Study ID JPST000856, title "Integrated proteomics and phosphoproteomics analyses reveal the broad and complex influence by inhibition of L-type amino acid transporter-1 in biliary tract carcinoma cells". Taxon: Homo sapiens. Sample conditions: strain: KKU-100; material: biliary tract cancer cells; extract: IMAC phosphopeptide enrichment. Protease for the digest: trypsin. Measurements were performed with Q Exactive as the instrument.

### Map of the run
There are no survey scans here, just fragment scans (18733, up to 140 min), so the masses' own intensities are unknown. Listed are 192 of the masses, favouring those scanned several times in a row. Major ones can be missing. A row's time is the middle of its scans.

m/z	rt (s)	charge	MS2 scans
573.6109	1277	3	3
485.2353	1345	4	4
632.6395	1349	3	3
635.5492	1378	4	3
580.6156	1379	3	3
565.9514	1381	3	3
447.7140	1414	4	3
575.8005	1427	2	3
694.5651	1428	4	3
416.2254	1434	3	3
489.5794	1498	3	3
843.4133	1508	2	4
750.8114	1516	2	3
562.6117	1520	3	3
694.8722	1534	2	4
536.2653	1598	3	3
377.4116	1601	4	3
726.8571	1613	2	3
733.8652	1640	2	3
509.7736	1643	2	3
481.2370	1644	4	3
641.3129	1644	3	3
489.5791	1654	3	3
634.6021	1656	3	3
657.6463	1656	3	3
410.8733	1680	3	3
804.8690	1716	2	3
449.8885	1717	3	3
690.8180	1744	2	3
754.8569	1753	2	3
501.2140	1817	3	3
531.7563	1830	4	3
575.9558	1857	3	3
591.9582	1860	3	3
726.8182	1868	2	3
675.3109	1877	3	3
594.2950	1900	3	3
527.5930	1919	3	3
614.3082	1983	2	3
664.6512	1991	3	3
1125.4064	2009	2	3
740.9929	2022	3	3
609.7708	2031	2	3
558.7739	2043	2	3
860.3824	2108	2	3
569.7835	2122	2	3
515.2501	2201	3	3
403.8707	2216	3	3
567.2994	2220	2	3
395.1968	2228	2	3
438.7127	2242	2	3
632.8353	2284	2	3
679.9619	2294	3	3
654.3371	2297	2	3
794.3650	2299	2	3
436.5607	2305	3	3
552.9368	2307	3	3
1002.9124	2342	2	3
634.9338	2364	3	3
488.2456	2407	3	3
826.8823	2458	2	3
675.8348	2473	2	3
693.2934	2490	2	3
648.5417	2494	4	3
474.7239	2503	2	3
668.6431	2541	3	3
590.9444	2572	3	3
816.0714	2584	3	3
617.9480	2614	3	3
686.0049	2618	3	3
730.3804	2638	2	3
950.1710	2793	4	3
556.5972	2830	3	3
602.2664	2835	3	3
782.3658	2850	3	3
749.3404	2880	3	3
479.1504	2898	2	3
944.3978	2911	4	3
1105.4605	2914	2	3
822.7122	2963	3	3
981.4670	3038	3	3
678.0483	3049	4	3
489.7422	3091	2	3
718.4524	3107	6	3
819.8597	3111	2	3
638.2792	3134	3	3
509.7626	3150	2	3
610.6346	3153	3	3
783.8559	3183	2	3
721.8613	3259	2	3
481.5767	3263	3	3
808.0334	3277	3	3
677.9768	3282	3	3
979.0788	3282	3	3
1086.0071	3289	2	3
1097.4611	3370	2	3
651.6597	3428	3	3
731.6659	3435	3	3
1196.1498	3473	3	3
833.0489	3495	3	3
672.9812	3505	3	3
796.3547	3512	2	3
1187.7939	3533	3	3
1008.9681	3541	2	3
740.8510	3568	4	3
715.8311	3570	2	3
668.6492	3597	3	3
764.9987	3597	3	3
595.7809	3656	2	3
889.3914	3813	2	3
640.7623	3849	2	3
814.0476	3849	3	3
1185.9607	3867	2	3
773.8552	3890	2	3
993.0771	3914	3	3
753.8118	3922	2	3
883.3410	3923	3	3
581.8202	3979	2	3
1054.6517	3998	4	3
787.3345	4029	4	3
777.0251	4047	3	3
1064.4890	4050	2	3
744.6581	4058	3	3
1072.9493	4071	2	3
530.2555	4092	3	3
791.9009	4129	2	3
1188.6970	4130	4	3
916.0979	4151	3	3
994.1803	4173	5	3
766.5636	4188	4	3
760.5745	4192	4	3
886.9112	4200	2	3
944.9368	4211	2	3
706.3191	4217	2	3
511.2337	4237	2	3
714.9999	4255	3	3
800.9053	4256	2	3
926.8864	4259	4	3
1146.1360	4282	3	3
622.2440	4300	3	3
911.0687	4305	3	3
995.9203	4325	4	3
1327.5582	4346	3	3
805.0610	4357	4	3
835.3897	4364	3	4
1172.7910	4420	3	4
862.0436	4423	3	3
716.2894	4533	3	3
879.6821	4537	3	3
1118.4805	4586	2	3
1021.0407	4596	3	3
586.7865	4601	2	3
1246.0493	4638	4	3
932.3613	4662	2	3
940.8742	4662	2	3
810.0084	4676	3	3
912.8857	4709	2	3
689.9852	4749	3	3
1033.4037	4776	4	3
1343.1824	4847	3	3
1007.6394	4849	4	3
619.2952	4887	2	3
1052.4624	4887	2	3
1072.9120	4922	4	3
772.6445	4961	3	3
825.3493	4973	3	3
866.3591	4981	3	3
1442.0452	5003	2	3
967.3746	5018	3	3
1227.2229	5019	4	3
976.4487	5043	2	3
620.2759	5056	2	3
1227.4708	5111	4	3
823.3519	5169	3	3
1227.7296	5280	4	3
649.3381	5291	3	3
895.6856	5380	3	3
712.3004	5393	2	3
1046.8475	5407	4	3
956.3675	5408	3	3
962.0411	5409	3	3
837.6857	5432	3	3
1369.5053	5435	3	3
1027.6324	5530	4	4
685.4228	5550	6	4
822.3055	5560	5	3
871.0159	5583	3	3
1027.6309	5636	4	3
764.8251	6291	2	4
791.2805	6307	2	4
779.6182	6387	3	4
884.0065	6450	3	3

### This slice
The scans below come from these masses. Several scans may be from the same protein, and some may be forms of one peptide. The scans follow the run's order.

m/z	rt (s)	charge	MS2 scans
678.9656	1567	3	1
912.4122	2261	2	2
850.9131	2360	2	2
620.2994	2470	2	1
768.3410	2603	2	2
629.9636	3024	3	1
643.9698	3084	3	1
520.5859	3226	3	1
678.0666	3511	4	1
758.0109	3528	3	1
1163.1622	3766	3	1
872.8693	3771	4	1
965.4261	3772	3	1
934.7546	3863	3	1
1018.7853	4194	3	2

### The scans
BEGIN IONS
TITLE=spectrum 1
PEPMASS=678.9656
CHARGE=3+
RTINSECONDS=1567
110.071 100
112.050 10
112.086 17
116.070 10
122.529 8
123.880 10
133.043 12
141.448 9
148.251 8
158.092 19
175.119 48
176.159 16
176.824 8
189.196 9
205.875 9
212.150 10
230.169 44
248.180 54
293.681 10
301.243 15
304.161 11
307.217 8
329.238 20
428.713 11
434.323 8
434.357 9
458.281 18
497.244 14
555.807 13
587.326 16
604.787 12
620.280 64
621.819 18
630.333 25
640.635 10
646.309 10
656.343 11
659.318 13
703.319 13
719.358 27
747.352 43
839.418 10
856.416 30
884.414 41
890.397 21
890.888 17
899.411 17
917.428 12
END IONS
Marked peaks: [(175.119, "y1+"), (620.280, "y5+"), (329.238, "b1+"), (458.281, "b2+"), (587.326, "b3+"), (747.352, "b4+"), (884.414, "b5+"), (158.092, "y1-NH3+"), (703.319, "y6-H3PO4+"), (659.318, "b9-H3PO4++"), (301.243, "a1+"), (719.358, "a4+"), (856.416, "a5+"), (646.309, "prec-H3PO4+++"), (110.071, "imm(H)"), (112.086, "imm(R-NH3)"), (133.043, "imm(C(cam))"), (230.169, "whole tag")]
Best match: [TMT6plex]-VEEC[Carbamidomethyl]HHGRT[Phospho]PTC[Carbamidomethyl]SR
Match confidence: 99%

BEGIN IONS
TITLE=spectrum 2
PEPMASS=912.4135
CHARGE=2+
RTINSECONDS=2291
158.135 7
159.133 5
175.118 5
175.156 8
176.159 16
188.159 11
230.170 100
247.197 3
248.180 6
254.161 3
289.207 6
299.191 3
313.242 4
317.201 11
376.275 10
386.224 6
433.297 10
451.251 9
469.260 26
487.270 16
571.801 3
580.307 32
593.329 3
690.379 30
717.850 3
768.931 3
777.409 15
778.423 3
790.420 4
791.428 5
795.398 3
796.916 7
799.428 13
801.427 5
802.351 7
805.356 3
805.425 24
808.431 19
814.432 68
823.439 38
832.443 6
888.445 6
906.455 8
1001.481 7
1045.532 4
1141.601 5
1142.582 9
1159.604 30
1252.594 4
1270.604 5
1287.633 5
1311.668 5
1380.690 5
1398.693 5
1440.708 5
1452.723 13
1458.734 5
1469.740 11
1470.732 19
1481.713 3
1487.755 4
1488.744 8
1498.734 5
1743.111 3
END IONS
Marked peaks: [(376.275, "y1+"), (433.297, "y2+"), (593.329, "y3+"), (690.379, "y4+"), (777.409, "y5+"), (906.455, "y6+"), (1159.604, "y8+"), (580.307, "y8++"), (317.201, "b1+"), (888.445, "y6-H2O+"), (1045.532, "y7-NH3+"), (1141.601, "y8-H2O+"), (1142.582, "y8-NH3+"), (386.224, "b2-H3PO4+"), (289.207, "a1+"), (230.170, "whole tag")]
Best match: [TMT6plex]-SS[Phospho]T[Phospho]PRESPC[Carbamidomethyl]GK[TMT6plex]
Match confidence: 75%
Alternatives: [TMT6plex]-S[Phospho]ST[Phospho]PRESPC[Carbamidomethyl]GK[TMT6plex] 25%
Positional isomers that this scan does not fully resolve.

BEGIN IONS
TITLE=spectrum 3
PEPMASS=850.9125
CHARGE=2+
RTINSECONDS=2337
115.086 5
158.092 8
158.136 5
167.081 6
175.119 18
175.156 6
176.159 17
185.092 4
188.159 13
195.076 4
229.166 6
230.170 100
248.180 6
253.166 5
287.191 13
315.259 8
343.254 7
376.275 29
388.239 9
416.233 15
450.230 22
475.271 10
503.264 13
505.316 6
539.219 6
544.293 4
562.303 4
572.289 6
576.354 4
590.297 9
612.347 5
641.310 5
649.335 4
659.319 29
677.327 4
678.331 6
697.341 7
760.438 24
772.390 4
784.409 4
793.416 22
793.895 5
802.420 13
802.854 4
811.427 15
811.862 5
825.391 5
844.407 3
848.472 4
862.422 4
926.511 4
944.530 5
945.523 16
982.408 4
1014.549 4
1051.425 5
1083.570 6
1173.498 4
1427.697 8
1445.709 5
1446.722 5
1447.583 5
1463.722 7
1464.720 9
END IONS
Marked peaks: [(376.275, "y1+"), (505.316, "y2+"), (576.354, "y3+"), (760.438, "y5+"), (287.191, "b1+"), (416.233, "b2+"), (503.264, "b3+"), (590.297, "b4+"), (677.327, "b5+"), (926.511, "y7-H3PO4+"), (572.289, "b4-H2O+"), (659.319, "b5-H2O+"), (388.239, "a2+"), (475.271, "a3+"), (562.303, "a4+"), (649.335, "a5+"), (230.170, "whole tag")]
Best match: [TMT6plex]-GESSSPS[Phospho]PSAEK[TMT6plex]
Match confidence: 50%
Alternatives: [TMT6plex]-GESSS[Phospho]PSPSAEK[TMT6plex] 50%
Positional isomers that this scan does not fully resolve.

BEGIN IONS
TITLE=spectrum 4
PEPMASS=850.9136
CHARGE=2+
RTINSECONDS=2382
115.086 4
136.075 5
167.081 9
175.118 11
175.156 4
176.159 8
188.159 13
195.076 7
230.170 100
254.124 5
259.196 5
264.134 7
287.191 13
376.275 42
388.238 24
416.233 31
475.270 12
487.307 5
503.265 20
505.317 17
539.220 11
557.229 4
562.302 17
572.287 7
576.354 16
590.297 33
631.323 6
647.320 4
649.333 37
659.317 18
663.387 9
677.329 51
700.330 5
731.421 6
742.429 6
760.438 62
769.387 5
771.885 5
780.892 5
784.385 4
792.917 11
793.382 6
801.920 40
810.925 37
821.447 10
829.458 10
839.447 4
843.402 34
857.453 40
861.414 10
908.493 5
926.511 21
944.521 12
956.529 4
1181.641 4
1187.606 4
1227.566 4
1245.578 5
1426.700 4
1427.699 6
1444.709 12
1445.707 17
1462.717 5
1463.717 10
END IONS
Marked peaks: [(376.275, "y1+"), (505.317, "y2+"), (576.354, "y3+"), (663.387, "y4+"), (760.438, "y5+"), (287.191, "b1+"), (416.233, "b2+"), (503.265, "b3+"), (590.297, "b4+"), (677.329, "b5+"), (487.307, "y2-H2O+"), (742.429, "y5-H2O+"), (829.458, "y6-H3PO4+"), (926.511, "y7-H3PO4+"), (1187.606, "y10-H3PO4+"), (572.287, "b4-H2O+"), (659.317, "b5-H2O+"), (843.402, "b7-H3PO4+"), (1227.566, "b11-H3PO4+"), (259.196, "a1+"), (388.238, "a2+"), (475.270, "a3+"), (562.302, "a4+"), (649.333, "a5+"), (801.920, "prec-H3PO4++"), (230.170, "whole tag")]
Best match: [TMT6plex]-GESSSPS[Phospho]PSAEK[TMT6plex]
Match confidence: 98%

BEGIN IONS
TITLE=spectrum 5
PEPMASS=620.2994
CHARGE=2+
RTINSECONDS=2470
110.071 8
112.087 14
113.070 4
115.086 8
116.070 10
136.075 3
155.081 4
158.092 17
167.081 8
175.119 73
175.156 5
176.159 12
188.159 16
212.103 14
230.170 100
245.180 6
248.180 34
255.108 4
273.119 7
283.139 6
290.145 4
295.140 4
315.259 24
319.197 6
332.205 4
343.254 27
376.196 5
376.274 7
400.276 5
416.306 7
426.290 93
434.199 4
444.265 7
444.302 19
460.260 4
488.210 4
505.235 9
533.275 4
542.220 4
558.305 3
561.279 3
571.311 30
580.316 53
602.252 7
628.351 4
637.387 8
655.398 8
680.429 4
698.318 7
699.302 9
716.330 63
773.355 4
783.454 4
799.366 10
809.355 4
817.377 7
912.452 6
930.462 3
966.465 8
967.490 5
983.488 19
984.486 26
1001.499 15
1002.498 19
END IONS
Marked peaks: [(175.119, "y1+"), (290.145, "y2+"), (434.199, "y4+"), (505.235, "y5+"), (716.330, "y7+"), (343.254, "b1+"), (158.092, "y1-NH3+"), (273.119, "y2-NH3+"), (488.210, "y5-NH3+"), (602.252, "y6-NH3+"), (698.318, "y7-H2O+"), (699.302, "y7-NH3+"), (799.366, "y8-H3PO4+"), (426.290, "b2-H3PO4+"), (637.387, "b4-H3PO4+"), (315.259, "a1+"), (571.311, "prec-H3PO4++"), (212.103, "internal PN"), (283.139, "internal PNA"), (542.220, "internal PNAGSD"), (112.087, "imm(R-NH3)"), (230.170, "whole tag")]
Best match: [TMT6plex]-LT[Phospho]PNAGSDR
Match confidence: 99%

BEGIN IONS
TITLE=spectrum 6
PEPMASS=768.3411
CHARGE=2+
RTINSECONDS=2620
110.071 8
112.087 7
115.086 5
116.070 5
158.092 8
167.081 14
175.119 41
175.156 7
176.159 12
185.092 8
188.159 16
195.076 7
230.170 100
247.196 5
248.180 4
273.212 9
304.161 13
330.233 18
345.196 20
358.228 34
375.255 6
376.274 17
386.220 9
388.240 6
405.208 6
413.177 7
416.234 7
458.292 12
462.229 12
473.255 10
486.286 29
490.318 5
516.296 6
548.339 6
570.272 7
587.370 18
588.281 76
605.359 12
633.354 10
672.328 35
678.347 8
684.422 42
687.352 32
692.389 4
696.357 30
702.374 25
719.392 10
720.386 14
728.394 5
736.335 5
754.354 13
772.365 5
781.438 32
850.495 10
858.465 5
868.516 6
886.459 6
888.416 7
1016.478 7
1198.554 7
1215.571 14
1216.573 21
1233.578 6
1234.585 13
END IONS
Marked peaks: [(175.119, "y1+"), (304.161, "y2+"), (405.208, "y3+"), (736.335, "y6+"), (358.228, "b1+"), (486.286, "b2+"), (633.354, "b3+"), (158.092, "y1-NH3+"), (672.328, "y6-CH4SO+"), (702.374, "b4-H3PO4+"), (886.459, "b6-H3PO4+"), (330.233, "a1+"), (458.292, "a2+"), (605.359, "a3+"), (112.087, "imm(R-NH3)"), (230.170, "whole tag")]
Best match: [TMT6plex]-QQFS[Phospho]PSM[Oxidation]TER
Match confidence: 55%
Alternatives: [TMT6plex]-QQFSPS[Phospho]M[Oxidation]TER 45%
Positional isomers that this scan does not fully resolve.

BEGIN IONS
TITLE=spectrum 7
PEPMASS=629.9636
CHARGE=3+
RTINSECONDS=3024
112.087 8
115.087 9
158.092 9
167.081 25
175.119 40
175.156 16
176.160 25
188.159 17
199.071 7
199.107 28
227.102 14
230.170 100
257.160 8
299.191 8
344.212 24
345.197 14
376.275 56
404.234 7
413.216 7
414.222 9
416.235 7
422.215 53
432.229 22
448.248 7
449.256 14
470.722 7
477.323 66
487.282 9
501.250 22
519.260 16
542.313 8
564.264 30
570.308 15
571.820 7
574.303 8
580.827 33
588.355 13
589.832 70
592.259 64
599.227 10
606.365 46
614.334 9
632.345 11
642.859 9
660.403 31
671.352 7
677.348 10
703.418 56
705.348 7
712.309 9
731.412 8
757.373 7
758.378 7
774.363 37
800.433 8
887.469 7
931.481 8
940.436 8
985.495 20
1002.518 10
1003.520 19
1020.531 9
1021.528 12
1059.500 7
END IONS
Marked peaks: [(376.275, "y1+"), (477.323, "y2+"), (606.365, "y3+"), (703.418, "y4+"), (345.197, "b1+"), (432.229, "b2+"), (592.259, "b3+"), (705.348, "b4+"), (588.355, "y3-H2O+"), (414.222, "b2-H2O+"), (774.363, "b5-H3PO4+"), (404.234, "a2+"), (564.264, "a3+"), (677.348, "a4+"), (230.170, "whole tag")]
Best match: [TMT6plex]-DSC[Carbamidomethyl]IS[Phospho]PSEPETK[TMT6plex]
Match confidence: 98%

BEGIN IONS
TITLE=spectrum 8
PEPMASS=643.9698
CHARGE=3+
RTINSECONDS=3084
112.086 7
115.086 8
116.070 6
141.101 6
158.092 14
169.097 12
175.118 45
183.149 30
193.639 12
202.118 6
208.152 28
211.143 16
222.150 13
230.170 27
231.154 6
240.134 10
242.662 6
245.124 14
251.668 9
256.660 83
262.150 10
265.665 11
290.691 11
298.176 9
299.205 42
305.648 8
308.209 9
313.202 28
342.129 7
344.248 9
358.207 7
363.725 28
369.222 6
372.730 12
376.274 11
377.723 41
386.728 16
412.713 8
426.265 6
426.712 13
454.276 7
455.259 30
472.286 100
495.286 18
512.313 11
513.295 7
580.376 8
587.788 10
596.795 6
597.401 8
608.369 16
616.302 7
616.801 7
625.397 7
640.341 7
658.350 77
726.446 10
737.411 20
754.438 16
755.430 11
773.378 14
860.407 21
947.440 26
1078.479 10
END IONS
Marked peaks: [(175.118, "y1+"), (262.150, "y2+"), (472.286, "y4+"), (658.350, "y6+"), (773.378, "y7+"), (860.407, "y8+"), (947.440, "y9+"), (1078.479, "y10+"), (193.639, "b1++"), (222.150, "b2++"), (305.648, "b3++"), (426.712, "b5++"), (158.092, "y1-NH3+"), (245.124, "y2-NH3+"), (358.207, "y3-NH3+"), (454.276, "y4-H2O+"), (455.259, "y4-NH3+"), (640.341, "y6-H2O+"), (426.265, "b2-NH3+"), (512.313, "b3-H3PO4+"), (256.660, "b3-H3PO4++"), (625.397, "b4-H3PO4+"), (313.202, "b4-H3PO4++"), (754.438, "b5-H3PO4+"), (377.723, "b5-H3PO4++"), (587.788, "b9-H3PO4++"), (616.302, "b10-H3PO4++"), (183.149, "internal PL-CO"), (211.143, "internal PL"), (298.176, "internal PLS"), (112.086, "imm(R-NH3)"), (230.170, "whole tag"), (616.801, "b10-H3PO4++ 13C")]
Best match: [TMT6plex]-RGS[Phospho]LEMSSDGEPLSR
Match confidence: 99%

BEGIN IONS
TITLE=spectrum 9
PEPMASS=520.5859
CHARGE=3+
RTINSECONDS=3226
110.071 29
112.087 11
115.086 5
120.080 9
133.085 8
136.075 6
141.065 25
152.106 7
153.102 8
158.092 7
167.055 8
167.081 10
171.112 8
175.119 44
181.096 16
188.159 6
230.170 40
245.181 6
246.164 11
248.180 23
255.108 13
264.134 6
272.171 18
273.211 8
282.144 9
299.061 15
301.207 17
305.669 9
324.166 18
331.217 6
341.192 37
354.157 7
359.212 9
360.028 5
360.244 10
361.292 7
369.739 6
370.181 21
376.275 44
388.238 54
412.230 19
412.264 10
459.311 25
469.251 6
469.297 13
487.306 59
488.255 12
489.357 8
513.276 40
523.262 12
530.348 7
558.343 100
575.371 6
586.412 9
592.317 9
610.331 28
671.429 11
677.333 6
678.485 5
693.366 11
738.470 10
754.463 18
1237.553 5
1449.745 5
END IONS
Marked peaks: [(175.119, "y1+"), (301.207, "b1+"), (388.238, "b2+"), (487.306, "b3+"), (558.343, "b4+"), (671.429, "b5+"), (158.092, "y1-NH3+"), (341.192, "y3-H3PO4+"), (412.230, "y4-H3PO4+"), (513.276, "y5-H3PO4+"), (610.331, "y6-H3PO4+"), (305.669, "y6-H3PO4++"), (469.297, "b3-H2O+"), (754.463, "b6-H3PO4+"), (273.211, "a1+"), (360.244, "a2+"), (459.311, "a3+"), (530.348, "a4+"), (171.112, "internal VA"), (112.087, "imm(R-NH3)"), (230.170, "whole tag")]
Best match: [TMT6plex]-ASVALT[Phospho]PTAPS[Phospho]R
Match confidence: 99%

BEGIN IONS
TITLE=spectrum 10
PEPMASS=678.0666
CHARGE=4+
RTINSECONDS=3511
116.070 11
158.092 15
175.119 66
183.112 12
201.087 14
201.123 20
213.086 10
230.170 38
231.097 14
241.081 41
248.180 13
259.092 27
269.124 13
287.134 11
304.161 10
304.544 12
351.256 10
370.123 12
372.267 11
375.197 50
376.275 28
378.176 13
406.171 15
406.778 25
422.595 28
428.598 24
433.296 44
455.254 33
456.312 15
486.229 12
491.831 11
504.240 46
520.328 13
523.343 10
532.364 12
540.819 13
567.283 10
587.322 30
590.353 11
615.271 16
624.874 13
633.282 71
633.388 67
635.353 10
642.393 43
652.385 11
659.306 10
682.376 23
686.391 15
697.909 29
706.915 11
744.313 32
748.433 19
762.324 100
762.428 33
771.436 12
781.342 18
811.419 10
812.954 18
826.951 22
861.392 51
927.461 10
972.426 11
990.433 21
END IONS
Marked peaks: [(175.119, "y1+"), (304.161, "y2+"), (375.197, "y3+"), (504.240, "y4+"), (633.282, "y5+"), (762.324, "y6+"), (861.392, "y7+"), (990.433, "y8+"), (372.267, "b2++"), (540.819, "b5++"), (590.353, "b6++"), (158.092, "y1-NH3+"), (287.134, "y2-NH3+"), (486.229, "y4-H2O+"), (615.271, "y5-H2O+"), (744.313, "y6-H2O+"), (972.426, "y8-H2O+"), (406.778, "b3-H3PO4++"), (456.312, "b4-H3PO4++"), (491.831, "b5-H3PO4++"), (682.376, "b8-H3PO4++"), (811.419, "b10-H3PO4++"), (201.087, "internal EA"), (231.097, "internal EE-CO"), (241.081, "internal EE-H2O"), (259.092, "internal EE"), (230.170, "whole tag")]
Best match: [TMT6plex]-K[TMT6plex]RS[Phospho]VAVS[Phospho]DEEEVEEEAER
Match confidence: 99%

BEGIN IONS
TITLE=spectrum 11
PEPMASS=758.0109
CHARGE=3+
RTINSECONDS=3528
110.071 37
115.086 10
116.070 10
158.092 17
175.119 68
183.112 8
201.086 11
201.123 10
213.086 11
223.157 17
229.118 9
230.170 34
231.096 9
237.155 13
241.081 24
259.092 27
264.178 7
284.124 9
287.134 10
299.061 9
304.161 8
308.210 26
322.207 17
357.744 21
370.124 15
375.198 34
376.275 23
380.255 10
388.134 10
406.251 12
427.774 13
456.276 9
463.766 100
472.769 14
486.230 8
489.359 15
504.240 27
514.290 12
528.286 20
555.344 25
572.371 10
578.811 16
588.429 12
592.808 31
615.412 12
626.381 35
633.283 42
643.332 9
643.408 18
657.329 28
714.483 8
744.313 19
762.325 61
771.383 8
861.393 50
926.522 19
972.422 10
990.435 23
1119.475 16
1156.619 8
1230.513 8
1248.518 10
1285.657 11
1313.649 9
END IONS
Relative to scan 10, this peptide measures about 437.23 Da lighter. The peaks in common include that scan's y1+, y2+, y3+, y4+, y5+, y6+, y7+ and y8+. Shifted by that mass, divided by the ion's charge: that scan's b5++ to 322.207 (b4++ here).
Marked peaks: [(175.119, "y1+"), (304.161, "y2+"), (375.198, "y3+"), (504.240, "y4+"), (633.283, "y5+"), (762.325, "y6+"), (861.393, "y7+"), (990.435, "y8+"), (1119.475, "y9+"), (1248.518, "y10+"), (237.155, "b2++"), (572.371, "b3+"), (643.408, "b4+"), (322.207, "b4++"), (158.092, "y1-NH3+"), (287.134, "y2-NH3+"), (486.230, "y4-H2O+"), (744.313, "y6-H2O+"), (972.422, "y8-H2O+"), (1230.513, "y10-H2O+"), (456.276, "b2-NH3+"), (555.344, "b3-NH3+"), (626.381, "b4-NH3+"), (406.251, "b6-H3PO4++"), (926.522, "b7-H3PO4+"), (463.766, "b7-H3PO4++"), (528.286, "b8-H3PO4++"), (592.808, "b9-H3PO4++"), (1313.649, "b10-H3PO4+"), (657.329, "b10-H3PO4++"), (771.383, "b12-H3PO4++"), (615.412, "a4+"), (201.086, "internal EA"), (201.123, "internal EV-CO"), (229.118, "internal EV"), (231.096, "internal EE-CO"), (241.081, "internal EE-H2O"), (259.092, "internal EE"), (370.124, "internal EEE-H2O"), (388.134, "internal EEE"), (230.170, "whole tag")]
Best match: [TMT6plex]-RSVAVS[Phospho]DEEEVEEEAER
Match confidence: 99%

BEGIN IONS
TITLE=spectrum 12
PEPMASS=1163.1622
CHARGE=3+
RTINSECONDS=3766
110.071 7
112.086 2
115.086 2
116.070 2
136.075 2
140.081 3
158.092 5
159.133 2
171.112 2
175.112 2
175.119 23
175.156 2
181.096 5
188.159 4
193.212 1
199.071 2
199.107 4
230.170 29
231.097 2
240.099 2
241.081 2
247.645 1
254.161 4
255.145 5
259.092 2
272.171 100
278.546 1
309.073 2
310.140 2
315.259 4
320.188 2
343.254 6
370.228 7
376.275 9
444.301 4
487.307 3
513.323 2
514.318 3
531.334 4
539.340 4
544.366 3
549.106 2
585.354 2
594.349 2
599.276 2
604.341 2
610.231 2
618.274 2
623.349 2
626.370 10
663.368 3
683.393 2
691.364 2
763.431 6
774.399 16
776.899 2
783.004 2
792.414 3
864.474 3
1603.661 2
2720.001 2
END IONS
Marked peaks: [(175.119, "y1+"), (272.171, "y2+"), (343.254, "b1+"), (444.301, "b2+"), (531.334, "b3+"), (691.364, "b4+"), (792.414, "b5+"), (158.092, "y1-NH3+"), (254.161, "y2-H2O+"), (255.145, "y2-NH3+"), (599.276, "y5-CH4SO+"), (513.323, "b3-H2O+"), (774.399, "b5-H2O+"), (315.259, "a1+"), (663.368, "a4+"), (171.112, "internal GL"), (181.096, "internal TP-H2O"), (199.107, "internal TP"), (487.307, "internal EK[TMT6plex]"), (112.086, "imm(R-NH3)"), (230.170, "whole tag")]
Best match: [TMT6plex]-LTSC[Carbamidomethyl]TPGLEDEK[TMT6plex]EAS[Phospho]ENET[Phospho]DM[Oxidation]EDPR
Match confidence: 40%
Alternatives: [TMT6plex]-LTSC[Carbamidomethyl]T[Phospho]PGLEDEK[TMT6plex]EAS[Phospho]ENETDM[Oxidation]EDPR 25%; [TMT6plex]-LTSC[Carbamidomethyl]T[Phospho]PGLEDEK[TMT6plex]EASENET[Phospho]DM[Oxidation]EDPR 20%
Positional isomers that this scan does not fully resolve.

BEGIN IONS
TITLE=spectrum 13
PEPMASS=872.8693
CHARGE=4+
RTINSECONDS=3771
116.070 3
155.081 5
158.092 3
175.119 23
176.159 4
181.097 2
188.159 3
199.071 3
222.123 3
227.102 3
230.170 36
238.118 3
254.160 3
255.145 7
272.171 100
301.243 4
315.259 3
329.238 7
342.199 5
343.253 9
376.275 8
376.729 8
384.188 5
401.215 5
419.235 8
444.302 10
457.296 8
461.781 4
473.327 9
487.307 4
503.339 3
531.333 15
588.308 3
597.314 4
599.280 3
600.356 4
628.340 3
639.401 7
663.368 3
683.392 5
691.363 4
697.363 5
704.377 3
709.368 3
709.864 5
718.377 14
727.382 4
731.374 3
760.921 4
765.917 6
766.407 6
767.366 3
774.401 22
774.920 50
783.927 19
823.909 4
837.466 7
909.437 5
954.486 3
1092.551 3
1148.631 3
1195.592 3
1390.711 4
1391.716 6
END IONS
Marked peaks: [(175.119, "y1+"), (272.171, "y2+"), (343.253, "b1+"), (444.302, "b2+"), (531.333, "b3+"), (691.363, "b4+"), (158.092, "y1-NH3+"), (254.160, "y2-H2O+"), (255.145, "y2-NH3+"), (599.280, "y5-CH4SO+"), (774.401, "b5-H3PO4+"), (315.259, "a1+"), (503.339, "a3+"), (663.368, "a4+"), (731.374, "internal EDEK[TMT6plex]"), (230.170, "whole tag")]
Best match: [TMT6plex]-LTSC[Carbamidomethyl]T[Phospho]PGLEDEK[TMT6plex]EAS[Phospho]ENETDM[Oxidation]EDPR picked at isotope +1
Match confidence: 40%
Alternatives: [TMT6plex]-LTSC[Carbamidomethyl]T[Phospho]PGLEDEK[TMT6plex]EASENET[Phospho]DM[Oxidation]EDPR picked at isotope +1 35%; [TMT6plex]-LTSC[Carbamidomethyl]TPGLEDEK[TMT6plex]EAS[Phospho]ENET[Phospho]DM[Oxidation]EDPR picked at isotope +1 5%; none of these 20%
Positional isomers that this scan does not fully resolve.

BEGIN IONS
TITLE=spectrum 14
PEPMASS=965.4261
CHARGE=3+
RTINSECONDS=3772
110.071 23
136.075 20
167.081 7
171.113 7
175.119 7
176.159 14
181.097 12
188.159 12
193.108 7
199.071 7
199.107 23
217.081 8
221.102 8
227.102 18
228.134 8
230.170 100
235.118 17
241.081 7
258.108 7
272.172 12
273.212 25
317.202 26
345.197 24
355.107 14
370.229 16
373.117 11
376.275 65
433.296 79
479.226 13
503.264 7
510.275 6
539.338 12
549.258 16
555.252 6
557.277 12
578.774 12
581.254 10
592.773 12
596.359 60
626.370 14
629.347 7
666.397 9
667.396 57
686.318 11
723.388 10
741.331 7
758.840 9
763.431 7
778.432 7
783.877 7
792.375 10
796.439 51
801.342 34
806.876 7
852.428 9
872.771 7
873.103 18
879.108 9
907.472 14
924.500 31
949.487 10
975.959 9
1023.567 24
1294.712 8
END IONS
Marked peaks: [(376.275, "y1+"), (433.296, "y2+"), (596.359, "y3+"), (667.396, "y4+"), (796.439, "y5+"), (924.500, "y6+"), (1023.567, "y7+"), (1294.712, "y10+"), (345.197, "b1+"), (778.432, "y5-H2O+"), (907.472, "y6-NH3+"), (557.277, "b3-CH4SO+"), (686.318, "b4-CH4SO+"), (801.342, "b5-CH4SO+"), (581.254, "b8-H3PO4++"), (317.202, "a1+"), (228.134, "internal VQ"), (258.108, "internal QE"), (136.075, "imm(Y)"), (230.170, "whole tag")]
Best match: [TMT6plex]-DM[Oxidation]EEDRAS[Phospho]SSS[Phospho]GTIVQEAYGK[TMT6plex]
Match confidence: 30%
Alternatives: [TMT6plex]-DM[Oxidation]EEDRAS[Phospho]S[Phospho]SSGTIVQEAYGK[TMT6plex] 30%; [TMT6plex]-DM[Oxidation]EEDRAS[Phospho]SS[Phospho]SGTIVQEAYGK[TMT6plex] 25%; none of these 15%
Positional isomers that this scan does not fully resolve.

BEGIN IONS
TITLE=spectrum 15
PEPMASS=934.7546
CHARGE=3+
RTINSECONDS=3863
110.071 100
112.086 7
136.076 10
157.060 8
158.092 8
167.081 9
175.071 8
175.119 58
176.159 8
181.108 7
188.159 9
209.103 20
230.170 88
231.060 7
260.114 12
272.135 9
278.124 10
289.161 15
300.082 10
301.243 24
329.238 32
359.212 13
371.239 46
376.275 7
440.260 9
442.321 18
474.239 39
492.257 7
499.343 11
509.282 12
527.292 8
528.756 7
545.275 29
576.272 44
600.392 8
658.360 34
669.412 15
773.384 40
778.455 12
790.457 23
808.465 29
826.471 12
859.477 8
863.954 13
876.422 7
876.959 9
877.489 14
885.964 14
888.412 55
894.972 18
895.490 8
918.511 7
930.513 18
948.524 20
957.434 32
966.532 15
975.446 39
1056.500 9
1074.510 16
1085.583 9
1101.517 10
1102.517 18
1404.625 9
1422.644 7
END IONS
Marked peaks: [(175.119, "y1+"), (371.239, "y3+"), (359.212, "b1+"), (474.239, "b2+"), (545.275, "b3+"), (658.360, "b4+"), (773.384, "b5+"), (888.412, "b6+"), (975.446, "b7+"), (1074.510, "b8+"), (158.092, "y1-NH3+"), (440.260, "y4-H3PO4+"), (527.292, "y5-H3PO4+"), (808.465, "y8-H3PO4+"), (895.490, "y9-H3PO4+"), (966.532, "y10-H3PO4+"), (957.434, "b7-H2O+"), (1056.500, "b8-H2O+"), (1404.625, "b12-H3PO4+"), (157.060, "internal SS-H2O"), (175.071, "internal SS"), (181.108, "internal HA-CO"), (209.103, "internal HA"), (231.060, "internal DD"), (110.071, "imm(H)"), (112.086, "imm(R-NH3)"), (230.170, "whole tag")]
Best match: [TMT6plex]-EDALDDSVSSSS[Phospho]VHASPLASS[Phospho]PVR
Match confidence: 30%
Alternatives: [TMT6plex]-EDALDDSVSS[Phospho]SSVHASPLASS[Phospho]PVR 20%; [TMT6plex]-EDALDDSVSSS[Phospho]SVHASPLASS[Phospho]PVR 20%; [TMT6plex]-EDALDDSVS[Phospho]SSSVHASPLASS[Phospho]PVR 10%; none of these 20%
Positional isomers that this scan does not fully resolve.

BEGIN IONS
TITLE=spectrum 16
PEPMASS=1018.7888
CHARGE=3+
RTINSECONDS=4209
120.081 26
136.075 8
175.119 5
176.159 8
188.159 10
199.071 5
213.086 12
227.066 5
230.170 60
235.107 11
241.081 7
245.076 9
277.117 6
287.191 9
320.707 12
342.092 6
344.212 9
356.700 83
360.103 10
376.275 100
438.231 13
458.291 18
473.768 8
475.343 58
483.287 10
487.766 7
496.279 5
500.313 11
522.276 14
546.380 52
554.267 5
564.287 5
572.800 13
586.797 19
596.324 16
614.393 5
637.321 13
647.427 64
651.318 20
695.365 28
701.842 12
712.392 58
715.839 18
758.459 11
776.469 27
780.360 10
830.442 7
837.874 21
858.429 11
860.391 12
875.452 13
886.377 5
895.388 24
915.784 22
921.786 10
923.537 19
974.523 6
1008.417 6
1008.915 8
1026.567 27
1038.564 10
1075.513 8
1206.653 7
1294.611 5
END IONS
Marked peaks: [(376.275, "y1+"), (475.343, "y2+"), (546.380, "y3+"), (647.427, "y4+"), (776.469, "y5+"), (923.537, "y6+"), (1038.564, "y7+"), (344.212, "b1+"), (500.313, "b2+"), (712.392, "b4+"), (356.700, "b4++"), (875.452, "b5+"), (438.231, "b5++"), (974.523, "b6+"), (487.766, "b6++"), (758.459, "y5-H2O+"), (483.287, "b2-NH3+"), (695.365, "b4-NH3+"), (858.429, "b5-NH3+"), (522.276, "b7-H3PO4++"), (586.797, "b8-H3PO4++"), (651.318, "b9-H3PO4++"), (715.839, "b10-H3PO4++"), (780.360, "b11-H3PO4++"), (837.874, "b12-H3PO4++"), (895.388, "b13-H3PO4++"), (213.086, "internal PD"), (227.066, "internal ED-H2O"), (245.076, "internal ED"), (277.117, "internal FE"), (342.092, "internal EDD-H2O"), (360.103, "internal EDD"), (120.081, "imm(F)"), (136.075, "imm(Y)"), (230.170, "whole tag")]
Best match: [TMT6plex]-NRPDYVS[Phospho]EEEEDDEDFETAVK[TMT6plex]
Match confidence: 99%

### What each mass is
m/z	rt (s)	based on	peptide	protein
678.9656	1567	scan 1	[TMT6plex]-VEEC[Carbamidomethyl]HHGRT[Phospho]PTC[Carbamidomethyl]SR	ITPRID2
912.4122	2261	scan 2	[TMT6plex]-SS[Phospho]T[Phospho]PRESPC[Carbamidomethyl]GK[TMT6plex] (site uncertain)	RANBP2 (or a close relative)
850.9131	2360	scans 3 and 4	[TMT6plex]-GESSSPS[Phospho]PSAEK[TMT6plex]	ITPRID2
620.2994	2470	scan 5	[TMT6plex]-LT[Phospho]PNAGSDR	RANBP2
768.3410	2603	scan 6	[TMT6plex]-QQFS[Phospho]PSM[Oxidation]TER (site uncertain)	DTX3L
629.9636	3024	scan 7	[TMT6plex]-DSC[Carbamidomethyl]IS[Phospho]PSEPETK[TMT6plex]	DTX3L
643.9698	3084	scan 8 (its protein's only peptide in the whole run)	[TMT6plex]-RGS[Phospho]LEMSSDGEPLSR	AEBP2 (rests on one peptide)
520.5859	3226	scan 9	[TMT6plex]-ASVALT[Phospho]PTAPS[Phospho]R	ITPRID2
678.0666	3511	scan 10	[TMT6plex]-K[TMT6plex]RS[Phospho]VAVS[Phospho]DEEEVEEEAER	MORC2
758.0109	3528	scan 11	[TMT6plex]-RSVAVS[Phospho]DEEEVEEEAER	MORC2
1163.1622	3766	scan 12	[TMT6plex]-LTSC[Carbamidomethyl]TPGLEDEK[TMT6plex]EAS[Phospho]ENET[Phospho]DM[Oxidation]EDPR (site uncertain)	SYNE2
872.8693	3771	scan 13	[TMT6plex]-LTSC[Carbamidomethyl]T[Phospho]PGLEDEK[TMT6plex]EAS[Phospho]ENETDM[Oxidation]EDPR picked at isotope +1 (site uncertain)	SYNE2
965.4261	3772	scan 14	[TMT6plex]-DM[Oxidation]EEDRAS[Phospho]SSS[Phospho]GTIVQEAYGK[TMT6plex] (site uncertain)	SYNE2
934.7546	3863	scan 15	[TMT6plex]-EDALDDSVSSSS[Phospho]VHASPLASS[Phospho]PVR (site uncertain)	RANBP2 (or a close relative)
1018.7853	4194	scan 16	[TMT6plex]-NRPDYVS[Phospho]EEEEDDEDFETAVK[TMT6plex]	RANBP2

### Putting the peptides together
- Scans 1, 3, 4 and 9: 3 peptides of Protein ITPRID2 (ITPRID2, P28290). These scans cover residues 312-323, 820-833 and 1151-1162 of its 1259 residues.
- Scans 2, 5, 15 and 16: 4 peptides of E3 SUMO-protein ligase RanBP2 (RANBP2, P49792). These scans cover residues 1254-1262, 2231-2254, 2456-2466 and 2662-2682 of its 3224 residues. 2 of the peptides could also come from a close relative.
- Scans 6 and 7: 2 peptides of E3 ubiquitin-protein ligase DTX3L (DTX3L, Q8TDB6). These scans cover residues 199-208 and 217-228 of its 740 residues.
- Scans 10 and 11: 2 peptides of ATPase MORC2 (MORC2, Q9Y6X9). These scans cover residues 737-754 of its 1032 residues.
- Scans 12, 13 and 14: 2 peptides of Nesprin-2 (SYNE2, Q8WXH0). These scans cover residues 4149-4169 and 6347-6371 of its 6885 residues.